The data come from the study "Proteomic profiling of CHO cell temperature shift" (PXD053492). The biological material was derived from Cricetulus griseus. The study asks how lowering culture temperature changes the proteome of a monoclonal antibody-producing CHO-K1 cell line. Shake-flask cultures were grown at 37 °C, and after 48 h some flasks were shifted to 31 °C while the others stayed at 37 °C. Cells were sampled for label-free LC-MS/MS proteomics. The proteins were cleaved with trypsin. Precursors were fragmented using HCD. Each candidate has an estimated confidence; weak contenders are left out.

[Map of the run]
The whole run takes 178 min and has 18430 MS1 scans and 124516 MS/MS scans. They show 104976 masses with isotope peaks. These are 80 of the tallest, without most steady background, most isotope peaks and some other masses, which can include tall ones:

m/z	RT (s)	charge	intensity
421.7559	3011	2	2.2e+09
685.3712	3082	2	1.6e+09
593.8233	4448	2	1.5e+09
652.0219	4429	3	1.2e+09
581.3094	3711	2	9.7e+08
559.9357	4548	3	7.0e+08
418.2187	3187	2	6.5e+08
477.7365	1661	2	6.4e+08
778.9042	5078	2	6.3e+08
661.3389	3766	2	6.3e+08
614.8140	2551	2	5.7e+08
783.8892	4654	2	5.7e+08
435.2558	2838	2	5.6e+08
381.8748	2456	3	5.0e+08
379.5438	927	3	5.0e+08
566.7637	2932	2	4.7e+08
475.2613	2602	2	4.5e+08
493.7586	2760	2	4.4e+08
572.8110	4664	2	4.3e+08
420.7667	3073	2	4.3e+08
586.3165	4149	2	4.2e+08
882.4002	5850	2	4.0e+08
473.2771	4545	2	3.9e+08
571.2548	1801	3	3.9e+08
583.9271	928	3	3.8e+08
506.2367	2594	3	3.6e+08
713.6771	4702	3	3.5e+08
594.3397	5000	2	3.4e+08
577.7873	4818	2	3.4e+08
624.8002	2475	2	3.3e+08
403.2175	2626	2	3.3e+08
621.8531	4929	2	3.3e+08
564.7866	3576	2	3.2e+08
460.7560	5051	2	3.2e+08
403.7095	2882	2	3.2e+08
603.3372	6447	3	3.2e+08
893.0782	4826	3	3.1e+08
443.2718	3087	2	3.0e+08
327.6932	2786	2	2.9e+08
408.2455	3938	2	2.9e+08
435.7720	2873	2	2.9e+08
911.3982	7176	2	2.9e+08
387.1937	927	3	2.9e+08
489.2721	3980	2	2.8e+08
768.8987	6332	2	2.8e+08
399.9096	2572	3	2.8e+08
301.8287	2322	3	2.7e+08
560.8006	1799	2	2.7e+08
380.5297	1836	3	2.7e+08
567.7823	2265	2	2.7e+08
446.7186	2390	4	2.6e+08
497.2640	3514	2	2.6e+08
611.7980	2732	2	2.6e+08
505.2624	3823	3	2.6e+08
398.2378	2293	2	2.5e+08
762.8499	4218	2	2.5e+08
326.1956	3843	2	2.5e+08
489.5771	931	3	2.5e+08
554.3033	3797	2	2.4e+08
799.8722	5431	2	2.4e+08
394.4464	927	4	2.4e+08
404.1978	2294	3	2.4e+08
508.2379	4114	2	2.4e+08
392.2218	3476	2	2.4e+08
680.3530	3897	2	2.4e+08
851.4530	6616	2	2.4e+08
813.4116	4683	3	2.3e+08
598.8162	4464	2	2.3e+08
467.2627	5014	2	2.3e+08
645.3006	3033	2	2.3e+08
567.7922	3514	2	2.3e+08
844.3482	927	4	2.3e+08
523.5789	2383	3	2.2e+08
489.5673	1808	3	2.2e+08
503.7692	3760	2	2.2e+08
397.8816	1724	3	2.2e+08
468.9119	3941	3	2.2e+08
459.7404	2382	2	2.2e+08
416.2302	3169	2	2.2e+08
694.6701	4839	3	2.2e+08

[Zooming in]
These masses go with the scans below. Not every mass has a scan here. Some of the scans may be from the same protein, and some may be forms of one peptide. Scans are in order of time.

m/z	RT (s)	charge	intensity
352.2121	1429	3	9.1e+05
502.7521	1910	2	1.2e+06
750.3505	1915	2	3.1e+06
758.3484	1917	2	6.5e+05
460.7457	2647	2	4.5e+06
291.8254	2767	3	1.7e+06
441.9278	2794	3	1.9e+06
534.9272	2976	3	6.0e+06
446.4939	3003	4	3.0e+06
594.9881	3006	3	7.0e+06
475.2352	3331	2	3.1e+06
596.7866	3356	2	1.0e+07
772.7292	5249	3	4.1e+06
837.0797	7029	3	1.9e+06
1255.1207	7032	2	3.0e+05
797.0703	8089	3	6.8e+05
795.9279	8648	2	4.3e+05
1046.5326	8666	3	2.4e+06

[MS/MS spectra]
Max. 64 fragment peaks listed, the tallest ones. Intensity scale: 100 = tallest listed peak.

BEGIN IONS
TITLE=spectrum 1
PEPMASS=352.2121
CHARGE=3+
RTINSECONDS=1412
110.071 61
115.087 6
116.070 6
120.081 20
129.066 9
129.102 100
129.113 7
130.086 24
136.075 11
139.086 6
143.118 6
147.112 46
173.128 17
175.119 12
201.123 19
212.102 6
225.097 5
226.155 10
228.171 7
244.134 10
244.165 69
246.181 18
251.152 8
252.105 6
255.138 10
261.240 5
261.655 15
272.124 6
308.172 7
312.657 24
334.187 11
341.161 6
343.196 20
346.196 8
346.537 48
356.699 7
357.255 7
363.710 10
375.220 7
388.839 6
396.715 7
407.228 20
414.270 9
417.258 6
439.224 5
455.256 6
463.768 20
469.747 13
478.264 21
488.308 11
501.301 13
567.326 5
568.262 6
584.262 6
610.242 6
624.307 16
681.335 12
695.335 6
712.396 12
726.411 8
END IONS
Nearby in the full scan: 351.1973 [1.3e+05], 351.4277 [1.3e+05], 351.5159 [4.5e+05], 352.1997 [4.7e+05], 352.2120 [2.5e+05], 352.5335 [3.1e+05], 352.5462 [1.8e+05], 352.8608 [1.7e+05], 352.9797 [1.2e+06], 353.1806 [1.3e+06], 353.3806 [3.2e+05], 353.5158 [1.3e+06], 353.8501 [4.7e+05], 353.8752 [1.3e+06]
Top candidate: KLSTHIEVK
Probability correct: 0.99
Assigned peaks:
* 147.112 = y1
* 246.181 = y2
* 375.220 = y3
* 488.308 = y4
* 726.411 = y6
* 363.710 = y6++
* 407.228 = y7++
* 463.768 = y8++
* 567.326 = b5
* 129.102 = y1-H2O
* 130.086 = y1-NH3
* 455.256 = y8-NH3++
* 396.715 = b7-NH3++
* 346.537 = p-NH3+++
* 110.071 = imm. H
Probably mixed in: VKDPNSGLPK [z=3] - b2 228.171, y2 244.165, b3 343.196, y4 414.270, y5 501.301, y7 712.396

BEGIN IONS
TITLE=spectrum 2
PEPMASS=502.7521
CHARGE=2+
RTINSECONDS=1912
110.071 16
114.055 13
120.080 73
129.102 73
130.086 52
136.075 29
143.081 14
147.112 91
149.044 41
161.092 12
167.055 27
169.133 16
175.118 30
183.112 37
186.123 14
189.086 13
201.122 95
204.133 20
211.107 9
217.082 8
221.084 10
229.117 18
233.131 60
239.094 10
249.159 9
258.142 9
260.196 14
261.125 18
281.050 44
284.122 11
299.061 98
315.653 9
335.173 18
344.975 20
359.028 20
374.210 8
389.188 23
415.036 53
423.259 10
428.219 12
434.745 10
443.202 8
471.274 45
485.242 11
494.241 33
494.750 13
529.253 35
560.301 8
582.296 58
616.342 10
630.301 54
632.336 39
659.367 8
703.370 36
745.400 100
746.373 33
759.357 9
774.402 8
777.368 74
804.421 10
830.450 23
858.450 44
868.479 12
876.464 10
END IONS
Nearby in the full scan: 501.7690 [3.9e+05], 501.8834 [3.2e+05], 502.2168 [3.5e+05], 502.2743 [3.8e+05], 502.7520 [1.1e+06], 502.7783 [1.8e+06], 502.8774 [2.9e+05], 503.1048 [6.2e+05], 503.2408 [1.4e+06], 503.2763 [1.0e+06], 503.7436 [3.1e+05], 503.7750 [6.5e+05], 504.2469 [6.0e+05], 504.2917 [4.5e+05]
Top candidate: [+42.0106]-ASTSNNLQK
Probability correct: 0.90
Assigned peaks:
* 147.112 = y1
* 616.342 = y5
* 703.370 = y6
* 804.421 = y7
* 114.055 = b1
* 129.102 = y1-H2O
* 130.086 = y1-NH3
* 258.142 = y2-NH3
* 284.122 = b3-H2O
* 494.241 = p-NH3++

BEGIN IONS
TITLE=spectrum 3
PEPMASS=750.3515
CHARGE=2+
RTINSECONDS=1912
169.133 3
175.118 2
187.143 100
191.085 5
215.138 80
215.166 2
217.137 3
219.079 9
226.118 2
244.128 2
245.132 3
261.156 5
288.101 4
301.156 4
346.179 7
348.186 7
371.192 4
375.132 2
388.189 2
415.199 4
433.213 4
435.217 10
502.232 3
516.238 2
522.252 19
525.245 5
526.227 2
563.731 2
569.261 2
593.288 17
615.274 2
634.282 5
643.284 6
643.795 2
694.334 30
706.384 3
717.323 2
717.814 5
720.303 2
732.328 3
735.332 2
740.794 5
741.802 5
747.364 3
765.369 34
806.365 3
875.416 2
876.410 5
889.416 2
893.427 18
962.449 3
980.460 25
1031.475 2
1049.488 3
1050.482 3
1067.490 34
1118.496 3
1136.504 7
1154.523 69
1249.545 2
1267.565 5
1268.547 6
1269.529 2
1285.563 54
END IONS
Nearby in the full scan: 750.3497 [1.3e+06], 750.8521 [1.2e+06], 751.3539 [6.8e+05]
Top candidate: TLMSSSQATASSSNK
Probability correct: 0.99
Assigned peaks:
* 261.156 = y2
* 348.186 = y3
* 435.217 = y4
* 522.252 = y5
* 593.288 = y6
* 694.334 = y7
* 765.369 = y8
* 893.427 = y9
* 980.460 = y10
* 1067.490 = y11
* 1154.523 = y12
* 1285.563 = y13
* 643.284 = y13++
* 215.138 = b2
* 346.179 = b3
* 433.213 = b4
* 735.332 = b7
* 806.365 = b8
* 244.128 = y2-NH3
* 747.364 = y8-H2O
* 875.416 = y9-H2O
* 876.410 = y9-NH3
* 962.449 = y10-H2O
* 1049.488 = y11-H2O
* 525.245 = y11-H2O++
* 1136.504 = y12-H2O
* 1267.565 = y13-H2O
* 1268.547 = y13-NH3
* 634.282 = y13-H2O++
* 415.199 = b4-H2O
* 502.232 = b5-H2O
* 717.323 = b7-H2O
* 187.143 = a2
* 191.085 = int MS-CO
* 217.137 = int LM-CO
* 219.079 = int MS
* 245.132 = int LM

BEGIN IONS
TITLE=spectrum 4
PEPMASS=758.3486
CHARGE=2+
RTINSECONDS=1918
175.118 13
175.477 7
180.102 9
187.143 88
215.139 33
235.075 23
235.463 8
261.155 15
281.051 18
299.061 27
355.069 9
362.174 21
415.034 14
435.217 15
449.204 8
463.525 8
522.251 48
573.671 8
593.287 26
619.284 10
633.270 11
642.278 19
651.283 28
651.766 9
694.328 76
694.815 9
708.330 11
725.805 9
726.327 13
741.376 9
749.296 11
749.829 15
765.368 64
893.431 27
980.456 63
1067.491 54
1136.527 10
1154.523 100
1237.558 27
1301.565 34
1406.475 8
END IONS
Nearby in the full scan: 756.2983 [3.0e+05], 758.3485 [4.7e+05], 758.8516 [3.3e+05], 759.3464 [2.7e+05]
Against scan 3, this peptide measures about 15.99 Da heavier. Recurring here: that scan's y5, y6, y7, y8, y9, y10, y11 and y12. Shifted by that mass, divided by the ion's charge: scan 3's b3 to 362.174, b4 to 449.204, y13 to 1301.565, y13++ to 651.283.
Top candidate: TLM[+15.9949]SSSQATASSSNK
Probability correct: 0.99
Assigned peaks:
* 261.155 = y2
* 435.217 = y4
* 522.251 = y5
* 593.287 = y6
* 694.328 = y7
* 765.368 = y8
* 893.431 = y9
* 980.456 = y10
* 1067.491 = y11
* 1154.523 = y12
* 1301.565 = y13
* 651.283 = y13++
* 215.139 = b2
* 362.174 = b3
* 449.204 = b4
* 1136.527 = y12-H2O
* 1237.558 = y13-CH4SO
* 619.284 = y13-CH4SO++
* 642.278 = y13-H2O++
* 187.143 = a2
* 749.829 = p-NH3++
* 235.075 = int M[+15.9949]S

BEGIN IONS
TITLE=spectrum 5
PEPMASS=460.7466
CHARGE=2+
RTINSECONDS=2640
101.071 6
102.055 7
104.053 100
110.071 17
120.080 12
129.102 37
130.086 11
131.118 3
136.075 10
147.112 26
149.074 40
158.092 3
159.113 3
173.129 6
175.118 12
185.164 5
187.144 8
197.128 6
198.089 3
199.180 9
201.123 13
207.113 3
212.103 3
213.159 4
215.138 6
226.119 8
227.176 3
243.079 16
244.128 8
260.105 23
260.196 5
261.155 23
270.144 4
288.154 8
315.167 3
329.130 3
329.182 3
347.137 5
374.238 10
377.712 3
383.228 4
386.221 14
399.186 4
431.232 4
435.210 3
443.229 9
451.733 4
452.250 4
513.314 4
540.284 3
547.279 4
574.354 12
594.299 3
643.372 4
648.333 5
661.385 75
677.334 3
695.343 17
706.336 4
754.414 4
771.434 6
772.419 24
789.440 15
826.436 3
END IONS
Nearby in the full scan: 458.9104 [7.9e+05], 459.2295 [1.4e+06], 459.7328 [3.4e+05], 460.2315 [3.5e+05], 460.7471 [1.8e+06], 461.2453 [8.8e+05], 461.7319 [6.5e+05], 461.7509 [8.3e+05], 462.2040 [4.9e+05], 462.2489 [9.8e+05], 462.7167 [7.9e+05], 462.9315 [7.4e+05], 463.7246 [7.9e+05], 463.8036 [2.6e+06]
Top candidate: MQSLSLNK
Probability correct: 0.99
Assigned peaks:
* 147.112 = y1
* 261.155 = y2
* 374.238 = y3
* 574.354 = y5
* 661.385 = y6
* 789.440 = y7
* 260.105 = b2
* 347.137 = b3
* 129.102 = y1-H2O
* 130.086 = y1-NH3
* 244.128 = y2-NH3
* 643.372 = y6-H2O
* 771.434 = y7-H2O
* 772.419 = y7-NH3
* 386.221 = y7-H2O++
* 243.079 = b2-NH3
* 329.130 = b3-H2O
* 173.129 = int SL-CO
* 201.123 = int SL
* 270.144 = int SLS-H2O
* 288.154 = int SLS
* 315.167 = int SLN
* 329.182 = int QSL
* 101.071 = imm. Q
* 104.053 = imm. M

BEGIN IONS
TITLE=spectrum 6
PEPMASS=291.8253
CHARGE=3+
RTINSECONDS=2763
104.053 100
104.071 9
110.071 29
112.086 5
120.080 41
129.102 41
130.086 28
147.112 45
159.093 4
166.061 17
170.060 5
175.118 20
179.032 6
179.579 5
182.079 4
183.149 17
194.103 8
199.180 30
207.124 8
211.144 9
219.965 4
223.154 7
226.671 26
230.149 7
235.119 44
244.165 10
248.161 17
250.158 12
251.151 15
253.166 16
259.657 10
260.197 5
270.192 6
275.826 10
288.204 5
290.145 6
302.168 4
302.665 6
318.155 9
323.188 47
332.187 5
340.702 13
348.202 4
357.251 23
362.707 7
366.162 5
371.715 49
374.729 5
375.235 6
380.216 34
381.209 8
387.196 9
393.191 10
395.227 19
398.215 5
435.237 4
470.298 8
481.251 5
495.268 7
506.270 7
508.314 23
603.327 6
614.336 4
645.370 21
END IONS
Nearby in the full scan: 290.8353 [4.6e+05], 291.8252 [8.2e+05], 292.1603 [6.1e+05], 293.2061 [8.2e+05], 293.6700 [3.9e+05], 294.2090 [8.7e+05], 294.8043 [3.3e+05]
Top candidate: MPHLFTK
Probability correct: 0.99
Assigned peaks:
* 147.112 = y1
* 248.161 = y2
* 395.227 = y3
* 508.314 = y4
* 645.370 = y5
* 323.188 = y5++
* 371.715 = y6++
* 366.162 = b3
* 129.102 = y1-H2O
* 130.086 = y1-NH3
* 230.149 = y2-H2O
* 362.707 = y6-H2O++
* 207.124 = int PH-CO
* 223.154 = int HL-CO
* 235.119 = int PH
* 251.151 = int HL
* 348.202 = int PHL
* 398.215 = int HLF
* 495.268 = int PHLF
* 104.053 = imm. M
* 110.071 = imm. H
* 120.080 = imm. F

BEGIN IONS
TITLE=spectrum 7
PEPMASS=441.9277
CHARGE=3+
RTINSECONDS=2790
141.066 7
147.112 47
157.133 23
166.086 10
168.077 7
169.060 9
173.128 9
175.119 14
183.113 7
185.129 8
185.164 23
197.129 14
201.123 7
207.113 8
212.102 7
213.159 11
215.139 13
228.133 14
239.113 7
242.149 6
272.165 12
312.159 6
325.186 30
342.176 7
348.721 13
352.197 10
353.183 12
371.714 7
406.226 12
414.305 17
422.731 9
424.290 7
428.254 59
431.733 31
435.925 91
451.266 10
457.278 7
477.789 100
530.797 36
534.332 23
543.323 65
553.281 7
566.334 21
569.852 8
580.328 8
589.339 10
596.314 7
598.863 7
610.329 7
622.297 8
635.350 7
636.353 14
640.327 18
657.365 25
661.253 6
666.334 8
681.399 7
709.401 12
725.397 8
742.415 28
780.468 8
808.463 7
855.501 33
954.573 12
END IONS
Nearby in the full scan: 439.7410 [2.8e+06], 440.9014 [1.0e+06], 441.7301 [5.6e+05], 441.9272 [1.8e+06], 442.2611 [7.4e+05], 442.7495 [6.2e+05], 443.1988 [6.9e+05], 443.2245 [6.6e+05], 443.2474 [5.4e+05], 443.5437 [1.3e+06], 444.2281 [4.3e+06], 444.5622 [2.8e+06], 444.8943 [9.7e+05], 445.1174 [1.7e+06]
Top candidate: QGAIVIERPNVK
Probability correct: 0.99
Assigned peaks:
* 147.112 = y1
* 457.278 = y4
* 742.415 = y6
* 371.714 = y6++
* 855.501 = y7
* 428.254 = y7++
* 954.573 = y8
* 477.789 = y8++
* 534.332 = y9++
* 569.852 = y10++
* 589.339 = b11++
* 725.397 = y6-NH3
* 168.077 = b2-H2O
* 169.060 = b2-NH3
* 239.113 = b3-H2O
* 352.197 = b4-H2O
* 353.183 = b4-NH3
* 451.266 = b5-H2O
* 530.797 = b10-H2O++
* 580.328 = b11-H2O++
* 435.925 = p-H2O+++
* 157.133 = int AI-CO
* 185.129 = int AI
* 185.164 = int IV-CO
* 212.102 = int PN
* 213.159 = int IV
* 242.149 = int GAI

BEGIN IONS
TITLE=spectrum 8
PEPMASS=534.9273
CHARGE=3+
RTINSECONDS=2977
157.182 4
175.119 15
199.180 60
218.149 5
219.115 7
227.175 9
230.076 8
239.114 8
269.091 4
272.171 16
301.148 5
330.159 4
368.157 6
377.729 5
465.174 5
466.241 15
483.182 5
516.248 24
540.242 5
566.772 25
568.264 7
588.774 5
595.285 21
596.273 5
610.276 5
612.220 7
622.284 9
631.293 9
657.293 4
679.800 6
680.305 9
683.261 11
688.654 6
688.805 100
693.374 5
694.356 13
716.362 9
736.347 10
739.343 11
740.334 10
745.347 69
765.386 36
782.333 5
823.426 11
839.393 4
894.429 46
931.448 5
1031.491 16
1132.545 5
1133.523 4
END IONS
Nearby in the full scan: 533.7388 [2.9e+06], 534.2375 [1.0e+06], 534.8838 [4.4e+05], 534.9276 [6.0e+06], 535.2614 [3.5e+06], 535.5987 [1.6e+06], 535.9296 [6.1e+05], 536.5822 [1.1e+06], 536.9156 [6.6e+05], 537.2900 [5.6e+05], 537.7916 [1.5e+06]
Top candidate: ILDETHEAVEYQR
Probability correct: 0.99
Assigned peaks:
* 175.119 = y1
* 466.241 = y3
* 595.285 = y4
* 694.356 = y5
* 765.386 = y6
* 894.429 = y7
* 1031.491 = y8
* 516.248 = y8++
* 1132.545 = y9
* 566.772 = y9++
* 631.293 = y10++
* 688.805 = y11++
* 745.347 = y12++
* 227.175 = b2
* 622.284 = y10-H2O++
* 679.800 = y11-H2O++
* 736.347 = y12-H2O++
* 199.180 = a2
* 239.114 = int TH
* 368.157 = int ETH
* 483.182 = int DETH
* 680.305 = y11-H2O++ isotope

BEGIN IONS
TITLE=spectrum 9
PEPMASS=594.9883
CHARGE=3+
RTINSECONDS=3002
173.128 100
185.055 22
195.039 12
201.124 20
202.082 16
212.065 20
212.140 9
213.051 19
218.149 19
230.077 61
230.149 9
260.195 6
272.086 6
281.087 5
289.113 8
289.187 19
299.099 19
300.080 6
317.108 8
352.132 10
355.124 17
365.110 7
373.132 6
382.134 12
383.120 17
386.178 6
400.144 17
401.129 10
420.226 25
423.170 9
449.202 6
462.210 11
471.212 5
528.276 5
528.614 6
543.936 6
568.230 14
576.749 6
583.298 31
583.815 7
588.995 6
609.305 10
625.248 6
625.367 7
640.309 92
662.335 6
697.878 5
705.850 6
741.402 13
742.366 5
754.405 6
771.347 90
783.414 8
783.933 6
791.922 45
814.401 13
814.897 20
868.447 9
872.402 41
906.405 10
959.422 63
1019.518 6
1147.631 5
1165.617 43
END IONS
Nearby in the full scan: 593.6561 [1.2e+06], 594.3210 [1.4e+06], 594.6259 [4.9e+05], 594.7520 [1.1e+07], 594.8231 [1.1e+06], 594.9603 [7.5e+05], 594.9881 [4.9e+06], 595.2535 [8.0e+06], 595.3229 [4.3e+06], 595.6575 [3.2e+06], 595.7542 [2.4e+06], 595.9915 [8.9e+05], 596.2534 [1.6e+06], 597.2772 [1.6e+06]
Top candidate: SLTSTKPTVNEHDLLK
Probability correct: 0.99
Assigned peaks:
* 260.195 = y2
* 625.367 = y5
* 754.405 = y6
* 868.447 = y7
* 1165.617 = y10
* 697.878 = y12++
* 741.402 = y13++
* 791.922 = y14++
* 201.124 = b2
* 705.850 = b13++
* 1147.631 = y10-H2O
* 783.414 = y14-NH3++
* 173.128 = a2
* 588.995 = p-H2O+++
* 382.134 = int EHD
Probably mixed in: DNSTMGYMAAK [z=2] - y2 218.149, b2 230.077, y3 289.187, b3 317.108, y4 420.226, y6 640.309, y7 771.347, y8 872.402, y9 959.422

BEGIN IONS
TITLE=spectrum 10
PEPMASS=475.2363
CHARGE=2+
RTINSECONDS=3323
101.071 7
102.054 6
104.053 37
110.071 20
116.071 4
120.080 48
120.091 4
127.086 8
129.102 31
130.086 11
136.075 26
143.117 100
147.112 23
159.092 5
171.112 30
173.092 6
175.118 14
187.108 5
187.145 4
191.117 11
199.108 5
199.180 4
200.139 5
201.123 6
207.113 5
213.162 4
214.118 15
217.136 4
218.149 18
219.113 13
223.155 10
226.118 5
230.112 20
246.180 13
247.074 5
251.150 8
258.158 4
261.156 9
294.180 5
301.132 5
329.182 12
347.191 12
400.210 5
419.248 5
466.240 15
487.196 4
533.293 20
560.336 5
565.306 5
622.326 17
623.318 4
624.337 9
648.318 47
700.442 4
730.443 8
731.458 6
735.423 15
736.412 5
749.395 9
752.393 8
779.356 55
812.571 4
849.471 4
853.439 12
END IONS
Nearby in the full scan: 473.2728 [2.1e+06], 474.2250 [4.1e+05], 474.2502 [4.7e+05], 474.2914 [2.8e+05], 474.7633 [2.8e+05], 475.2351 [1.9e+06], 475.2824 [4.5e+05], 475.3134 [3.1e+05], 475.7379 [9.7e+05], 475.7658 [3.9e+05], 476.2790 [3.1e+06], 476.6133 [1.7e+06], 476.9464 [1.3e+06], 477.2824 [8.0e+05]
Top candidate: GLMDSVEAK
Probability correct: 0.99
Assigned peaks:
* 147.112 = y1
* 218.149 = y2
* 347.191 = y3
* 533.293 = y5
* 648.318 = y6
* 779.356 = y7
* 171.112 = b2
* 129.102 = y1-H2O
* 130.086 = y1-NH3
* 200.139 = y2-H2O
* 201.123 = y2-NH3
* 329.182 = y3-H2O
* 143.117 = a2
* 187.108 = int SV
* 247.074 = int MD
* 102.054 = imm. E
* 104.053 = imm. M

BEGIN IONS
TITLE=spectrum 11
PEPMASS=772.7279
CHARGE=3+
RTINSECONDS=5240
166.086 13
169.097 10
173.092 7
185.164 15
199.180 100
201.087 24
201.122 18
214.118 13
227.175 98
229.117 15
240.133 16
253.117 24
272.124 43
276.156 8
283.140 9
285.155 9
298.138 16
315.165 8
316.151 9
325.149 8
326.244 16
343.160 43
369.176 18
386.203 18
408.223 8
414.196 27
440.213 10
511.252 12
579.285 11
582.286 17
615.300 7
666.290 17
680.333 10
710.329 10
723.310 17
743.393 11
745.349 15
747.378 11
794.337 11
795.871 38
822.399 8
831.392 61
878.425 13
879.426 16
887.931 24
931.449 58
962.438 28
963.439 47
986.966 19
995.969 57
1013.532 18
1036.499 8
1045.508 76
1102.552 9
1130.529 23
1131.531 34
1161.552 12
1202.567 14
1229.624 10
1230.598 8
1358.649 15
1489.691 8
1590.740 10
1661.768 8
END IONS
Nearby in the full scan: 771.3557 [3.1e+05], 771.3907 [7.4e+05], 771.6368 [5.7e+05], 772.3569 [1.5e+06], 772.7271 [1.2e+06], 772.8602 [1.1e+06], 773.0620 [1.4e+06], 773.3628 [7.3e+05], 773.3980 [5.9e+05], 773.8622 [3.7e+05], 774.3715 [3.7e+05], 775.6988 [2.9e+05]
Top candidate: LLVESLATMETDNRPELQEK
Probability correct: 0.99
Assigned peaks:
* 276.156 = y2
* 743.393 = y6
* 1013.532 = y8
* 615.300 = y10++
* 1358.649 = y11
* 1489.691 = y12
* 745.349 = y12++
* 1590.740 = y13
* 795.871 = y13++
* 1661.768 = y14
* 831.392 = y14++
* 887.931 = y15++
* 931.449 = y16++
* 995.969 = y17++
* 1045.508 = y18++
* 227.175 = b2
* 326.244 = b3
* 386.203 = y3-H2O
* 879.426 = y15-NH3++
* 986.966 = y17-H2O++
* 1036.499 = y18-H2O++
* 199.180 = a2
* 173.092 = int AT
* 201.122 = int SL
* 229.117 = int VE
* 298.138 = int VES-H2O
* 316.151 = int VES

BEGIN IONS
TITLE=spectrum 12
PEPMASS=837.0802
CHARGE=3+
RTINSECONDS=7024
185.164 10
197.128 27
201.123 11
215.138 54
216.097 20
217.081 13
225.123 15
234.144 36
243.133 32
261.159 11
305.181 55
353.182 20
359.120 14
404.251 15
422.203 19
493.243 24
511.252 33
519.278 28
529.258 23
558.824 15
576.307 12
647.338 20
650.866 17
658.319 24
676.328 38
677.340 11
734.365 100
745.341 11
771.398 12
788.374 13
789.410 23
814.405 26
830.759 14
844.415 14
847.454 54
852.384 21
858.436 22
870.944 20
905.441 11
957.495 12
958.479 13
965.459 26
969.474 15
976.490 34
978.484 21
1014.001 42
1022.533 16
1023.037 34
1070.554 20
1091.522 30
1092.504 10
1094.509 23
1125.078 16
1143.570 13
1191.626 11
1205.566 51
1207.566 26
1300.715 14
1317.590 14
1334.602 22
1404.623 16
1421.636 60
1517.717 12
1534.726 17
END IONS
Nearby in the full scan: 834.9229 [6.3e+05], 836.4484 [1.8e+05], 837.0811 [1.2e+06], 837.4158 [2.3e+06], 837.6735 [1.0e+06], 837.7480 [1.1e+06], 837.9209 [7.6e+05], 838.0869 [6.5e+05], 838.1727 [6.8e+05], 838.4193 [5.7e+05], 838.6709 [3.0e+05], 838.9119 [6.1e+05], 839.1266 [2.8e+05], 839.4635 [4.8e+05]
Top candidate: EIQSAFISVLSENDELSQDVASK
Probability correct: 0.99
Assigned peaks:
* 234.144 = y2
* 305.181 = y3
* 404.251 = y4
* 519.278 = y5
* 647.338 = y6
* 734.365 = y7
* 847.454 = y8
* 976.490 = y9
* 1091.522 = y10
* 1205.566 = y11
* 1334.602 = y12
* 1421.636 = y13
* 1534.726 = y14
* 243.133 = b2
* 529.258 = b5
* 676.328 = b6
* 789.410 = b7
* 1317.590 = y12-NH3
* 1404.623 = y13-NH3
* 1517.717 = y14-NH3
* 225.123 = b2-H2O
* 353.182 = b3-H2O
* 511.252 = b5-H2O
* 658.319 = b6-H2O
* 771.398 = b7-H2O
* 858.436 = b8-H2O
* 957.495 = b9-H2O
* 958.479 = b9-NH3
* 215.138 = a2
* 201.123 = int IS
* 216.097 = int QS
* 217.081 = int SE
* 261.159 = int FI
* 359.120 = int END

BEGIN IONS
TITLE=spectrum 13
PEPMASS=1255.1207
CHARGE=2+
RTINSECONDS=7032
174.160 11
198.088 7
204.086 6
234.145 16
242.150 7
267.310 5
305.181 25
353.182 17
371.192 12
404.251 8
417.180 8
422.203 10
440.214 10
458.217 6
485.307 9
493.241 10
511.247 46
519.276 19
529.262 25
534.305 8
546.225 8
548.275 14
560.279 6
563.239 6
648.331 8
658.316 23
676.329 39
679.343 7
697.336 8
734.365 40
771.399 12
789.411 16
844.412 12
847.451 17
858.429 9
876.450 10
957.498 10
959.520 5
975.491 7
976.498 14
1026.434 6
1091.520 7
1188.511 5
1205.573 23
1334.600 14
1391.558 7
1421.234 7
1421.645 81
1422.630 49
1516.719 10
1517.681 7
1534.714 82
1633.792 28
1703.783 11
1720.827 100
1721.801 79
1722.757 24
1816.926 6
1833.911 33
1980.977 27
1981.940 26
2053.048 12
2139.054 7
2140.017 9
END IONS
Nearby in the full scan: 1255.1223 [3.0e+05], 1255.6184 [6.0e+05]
Same neutral mass as scan 12, at another charge and at about the same time. Shared peaks include scan 12's y7, y8, y9, y10, y11, y12, y13 and y14.
Top candidate: EIQSAFISVLSENDELSQDVASK
Probability correct: 0.99
Assigned peaks:
* 234.145 = y2
* 305.181 = y3
* 404.251 = y4
* 519.276 = y5
* 734.365 = y7
* 847.451 = y8
* 976.498 = y9
* 1091.520 = y10
* 1205.573 = y11
* 1334.600 = y12
* 1421.645 = y13
* 1534.714 = y14
* 1633.792 = y15
* 1720.827 = y16
* 1833.911 = y17
* 1980.977 = y18
* 2139.054 = y20
* 371.192 = b3
* 458.217 = b4
* 529.262 = b5
* 676.329 = b6
* 789.411 = b7
* 876.450 = b8
* 1517.681 = y14-NH3
* 1703.783 = y16-NH3
* 353.182 = b3-H2O
* 440.214 = b4-H2O
* 511.247 = b5-H2O
* 658.316 = b6-H2O
* 771.399 = b7-H2O
* 858.429 = b8-H2O
* 957.498 = b9-H2O
* 1516.719 = b14-NH3
* 648.331 = a6
* 242.150 = int IQ

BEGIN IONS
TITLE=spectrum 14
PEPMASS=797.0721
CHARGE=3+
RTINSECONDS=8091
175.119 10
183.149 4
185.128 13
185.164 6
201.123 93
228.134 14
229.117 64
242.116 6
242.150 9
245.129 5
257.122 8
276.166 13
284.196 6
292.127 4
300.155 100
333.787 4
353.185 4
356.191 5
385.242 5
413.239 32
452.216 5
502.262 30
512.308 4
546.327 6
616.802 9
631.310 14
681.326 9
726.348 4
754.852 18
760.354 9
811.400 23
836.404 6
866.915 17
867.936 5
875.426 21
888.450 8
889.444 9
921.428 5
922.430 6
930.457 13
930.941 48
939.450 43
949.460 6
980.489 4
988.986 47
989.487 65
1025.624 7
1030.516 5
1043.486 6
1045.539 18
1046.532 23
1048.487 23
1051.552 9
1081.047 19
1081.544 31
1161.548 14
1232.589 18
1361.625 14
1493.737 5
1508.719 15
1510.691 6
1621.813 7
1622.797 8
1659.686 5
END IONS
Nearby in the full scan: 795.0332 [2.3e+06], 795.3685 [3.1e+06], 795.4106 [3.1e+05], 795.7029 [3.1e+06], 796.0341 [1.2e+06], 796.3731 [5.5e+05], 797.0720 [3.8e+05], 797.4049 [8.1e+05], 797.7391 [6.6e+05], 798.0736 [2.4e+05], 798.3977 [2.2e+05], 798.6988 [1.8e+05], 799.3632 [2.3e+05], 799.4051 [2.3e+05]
Top candidate: DIALVQQLFEALC[+57.0215]KEEPETR
Probability correct: 0.99
Assigned peaks:
* 175.119 = y1
* 276.166 = y2
* 502.262 = y4
* 631.310 = y5
* 760.354 = y6
* 888.450 = y7
* 1048.487 = y8
* 1161.548 = y9
* 1232.589 = y10
* 616.802 = y10++
* 1361.625 = y11
* 681.326 = y11++
* 1508.719 = y12
* 754.852 = y12++
* 1621.813 = y13
* 811.400 = y13++
* 875.426 = y14++
* 939.450 = y15++
* 988.986 = y16++
* 1045.539 = y17++
* 1081.047 = y18++
* 229.117 = b2
* 300.155 = b3
* 413.239 = b4
* 512.308 = b5
* 866.915 = y14-NH3++
* 930.457 = y15-H2O++
* 930.941 = y15-NH3++
* 980.489 = y16-NH3++
* 201.123 = a2
* 385.242 = a4
* 185.128 = int IA
* 228.134 = int VQ
* 242.150 = int QL
* 284.196 = int ALV
* 356.191 = int VQQ
* 989.487 = y16++ isotope
* 1081.544 = y18++ isotope

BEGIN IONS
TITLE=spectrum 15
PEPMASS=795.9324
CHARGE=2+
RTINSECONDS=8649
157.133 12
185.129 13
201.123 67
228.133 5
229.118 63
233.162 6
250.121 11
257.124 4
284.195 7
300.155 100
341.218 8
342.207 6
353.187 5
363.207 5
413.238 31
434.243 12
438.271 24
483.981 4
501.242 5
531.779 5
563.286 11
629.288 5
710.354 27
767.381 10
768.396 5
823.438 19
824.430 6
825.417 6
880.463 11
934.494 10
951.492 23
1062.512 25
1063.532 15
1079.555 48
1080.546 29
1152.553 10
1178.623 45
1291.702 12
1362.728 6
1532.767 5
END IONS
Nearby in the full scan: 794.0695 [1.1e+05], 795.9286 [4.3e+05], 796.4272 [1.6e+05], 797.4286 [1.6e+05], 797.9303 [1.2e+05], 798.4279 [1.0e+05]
Against scan 14, the neutral mass is about 798.34 Da lighter. Shared peaks include that scan's b2, b3 and b4. Moved by the same mass: scan 14's y9 to 363.207 (y3 here), y10 to 434.243 (y4 here), y11 to 563.286 (y5 here).
Top candidate: DIALVQQLFEALCK
Probability correct: 0.99
Assigned peaks:
* 250.121 = y2
* 363.207 = y3
* 434.243 = y4
* 563.286 = y5
* 710.354 = y6
* 823.438 = y7
* 951.492 = y8
* 1079.555 = y9
* 1178.623 = y10
* 1291.702 = y11
* 229.118 = b2
* 300.155 = b3
* 413.238 = b4
* 201.123 = a2
* 157.133 = int IA-CO
* 185.129 = int IA
* 228.133 = int VQ
* 257.124 = int QQ
* 284.195 = int ALV
* 341.218 = int LVQ

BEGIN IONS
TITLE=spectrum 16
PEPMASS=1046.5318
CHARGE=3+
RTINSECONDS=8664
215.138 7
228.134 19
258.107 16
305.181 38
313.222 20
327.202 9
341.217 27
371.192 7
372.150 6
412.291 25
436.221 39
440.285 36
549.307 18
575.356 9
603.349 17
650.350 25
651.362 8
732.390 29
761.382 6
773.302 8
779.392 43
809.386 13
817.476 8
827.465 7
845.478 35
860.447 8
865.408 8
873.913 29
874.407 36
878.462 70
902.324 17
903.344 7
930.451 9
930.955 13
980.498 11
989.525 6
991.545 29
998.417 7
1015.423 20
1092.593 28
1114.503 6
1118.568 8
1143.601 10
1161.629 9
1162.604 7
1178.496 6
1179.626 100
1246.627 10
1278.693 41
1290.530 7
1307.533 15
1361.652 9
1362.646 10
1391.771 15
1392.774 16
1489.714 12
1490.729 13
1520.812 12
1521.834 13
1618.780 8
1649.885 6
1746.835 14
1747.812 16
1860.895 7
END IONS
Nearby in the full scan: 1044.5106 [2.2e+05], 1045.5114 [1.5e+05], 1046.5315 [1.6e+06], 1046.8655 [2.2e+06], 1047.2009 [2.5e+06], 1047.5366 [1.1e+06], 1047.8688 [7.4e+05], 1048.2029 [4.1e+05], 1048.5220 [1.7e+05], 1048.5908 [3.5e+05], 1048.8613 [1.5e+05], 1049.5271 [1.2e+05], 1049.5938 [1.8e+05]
Top candidate: GLGLVYELGSEQDQQELVSTLVETLMTGK
Probability correct: 0.99
Assigned peaks:
* 305.181 = y3
* 436.221 = y4
* 549.307 = y5
* 650.350 = y6
* 779.392 = y7
* 878.462 = y8
* 991.545 = y9
* 1092.593 = y10
* 1179.626 = y11
* 1278.693 = y12
* 1391.771 = y13
* 1520.812 = y14
* 228.134 = b3
* 341.217 = b4
* 440.285 = b5
* 603.349 = b6
* 732.390 = b7
* 845.478 = b8
* 989.525 = b10
* 1118.568 = b11
* 1246.627 = b12
* 1361.652 = b13
* 1489.714 = b14
* 761.382 = y7-H2O
* 860.447 = y8-H2O
* 1162.604 = y11-NH3
* 827.465 = b8-H2O
* 313.222 = a4
* 412.291 = a5
* 575.356 = a6
* 817.476 = a8
* 215.138 = int TL
* 258.107 = int EQ
* 371.192 = int QEL
* 372.150 = int QDQ
* 1362.646 = b13 isotope
* 1392.774 = y13 isotope
* 1490.729 = b14 isotope

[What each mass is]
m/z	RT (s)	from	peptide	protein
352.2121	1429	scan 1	KLSTHIEVK	Ecpas
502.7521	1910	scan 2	[+42.0106]-ASTSNNLQK	Vps4b
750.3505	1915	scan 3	TLMSSSQATASSSNK	Ecpas
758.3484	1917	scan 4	TLM[+15.9949]SSSQATASSSNK	Ecpas
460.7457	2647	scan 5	MQSLSLNK	Heat-and acid-stable phosphoprotein (A0A061I927)
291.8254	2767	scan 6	MPHLFTK	Ecpas
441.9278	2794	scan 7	QGAIVIERPNVK	Vps4b
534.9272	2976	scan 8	ILDETHEAVEYQR	Chmp6
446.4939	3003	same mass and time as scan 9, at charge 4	SLTSTKPTVNEHDLLK	Vps4b
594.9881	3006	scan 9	SLTSTKPTVNEHDLLK	Vps4b
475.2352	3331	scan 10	GLMDSVEAK	Ecpas
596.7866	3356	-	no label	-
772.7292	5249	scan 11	LLVESLATMETDNRPELQEK	Ecpas
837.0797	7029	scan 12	EIQSAFISVLSENDELSQDVASK	Ecpas
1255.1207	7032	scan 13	EIQSAFISVLSENDELSQDVASK	Ecpas
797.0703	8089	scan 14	DIALVQQLFEALC[+57.0215]KEEPETR	Ecpas
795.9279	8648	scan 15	DIALVQQLFEALCK	Ecpas
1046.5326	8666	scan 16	GLGLVYELGSEQDQQELVSTLVETLMTGK	Ecpas

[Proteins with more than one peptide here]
- Scans 1, 3, 4, 6, 10, 11, 12, 13, 14, 15 and 16: 9 peptides of Proteasome adapter and scaffold protein ECM29 (Ecpas, A0A8C2MRC7). These scans cover residues 424-450, 626-640, 878-886, 966-974, 979-1030 and 1808-1827 of its 1839 residues.
- Scans 2, 7 and 9: 3 peptides of vesicle-fusing ATPase (Vps4b, A0A8C2MFM1). These scans cover residues 2-10, 121-132 and 417-432 of its 444 residues.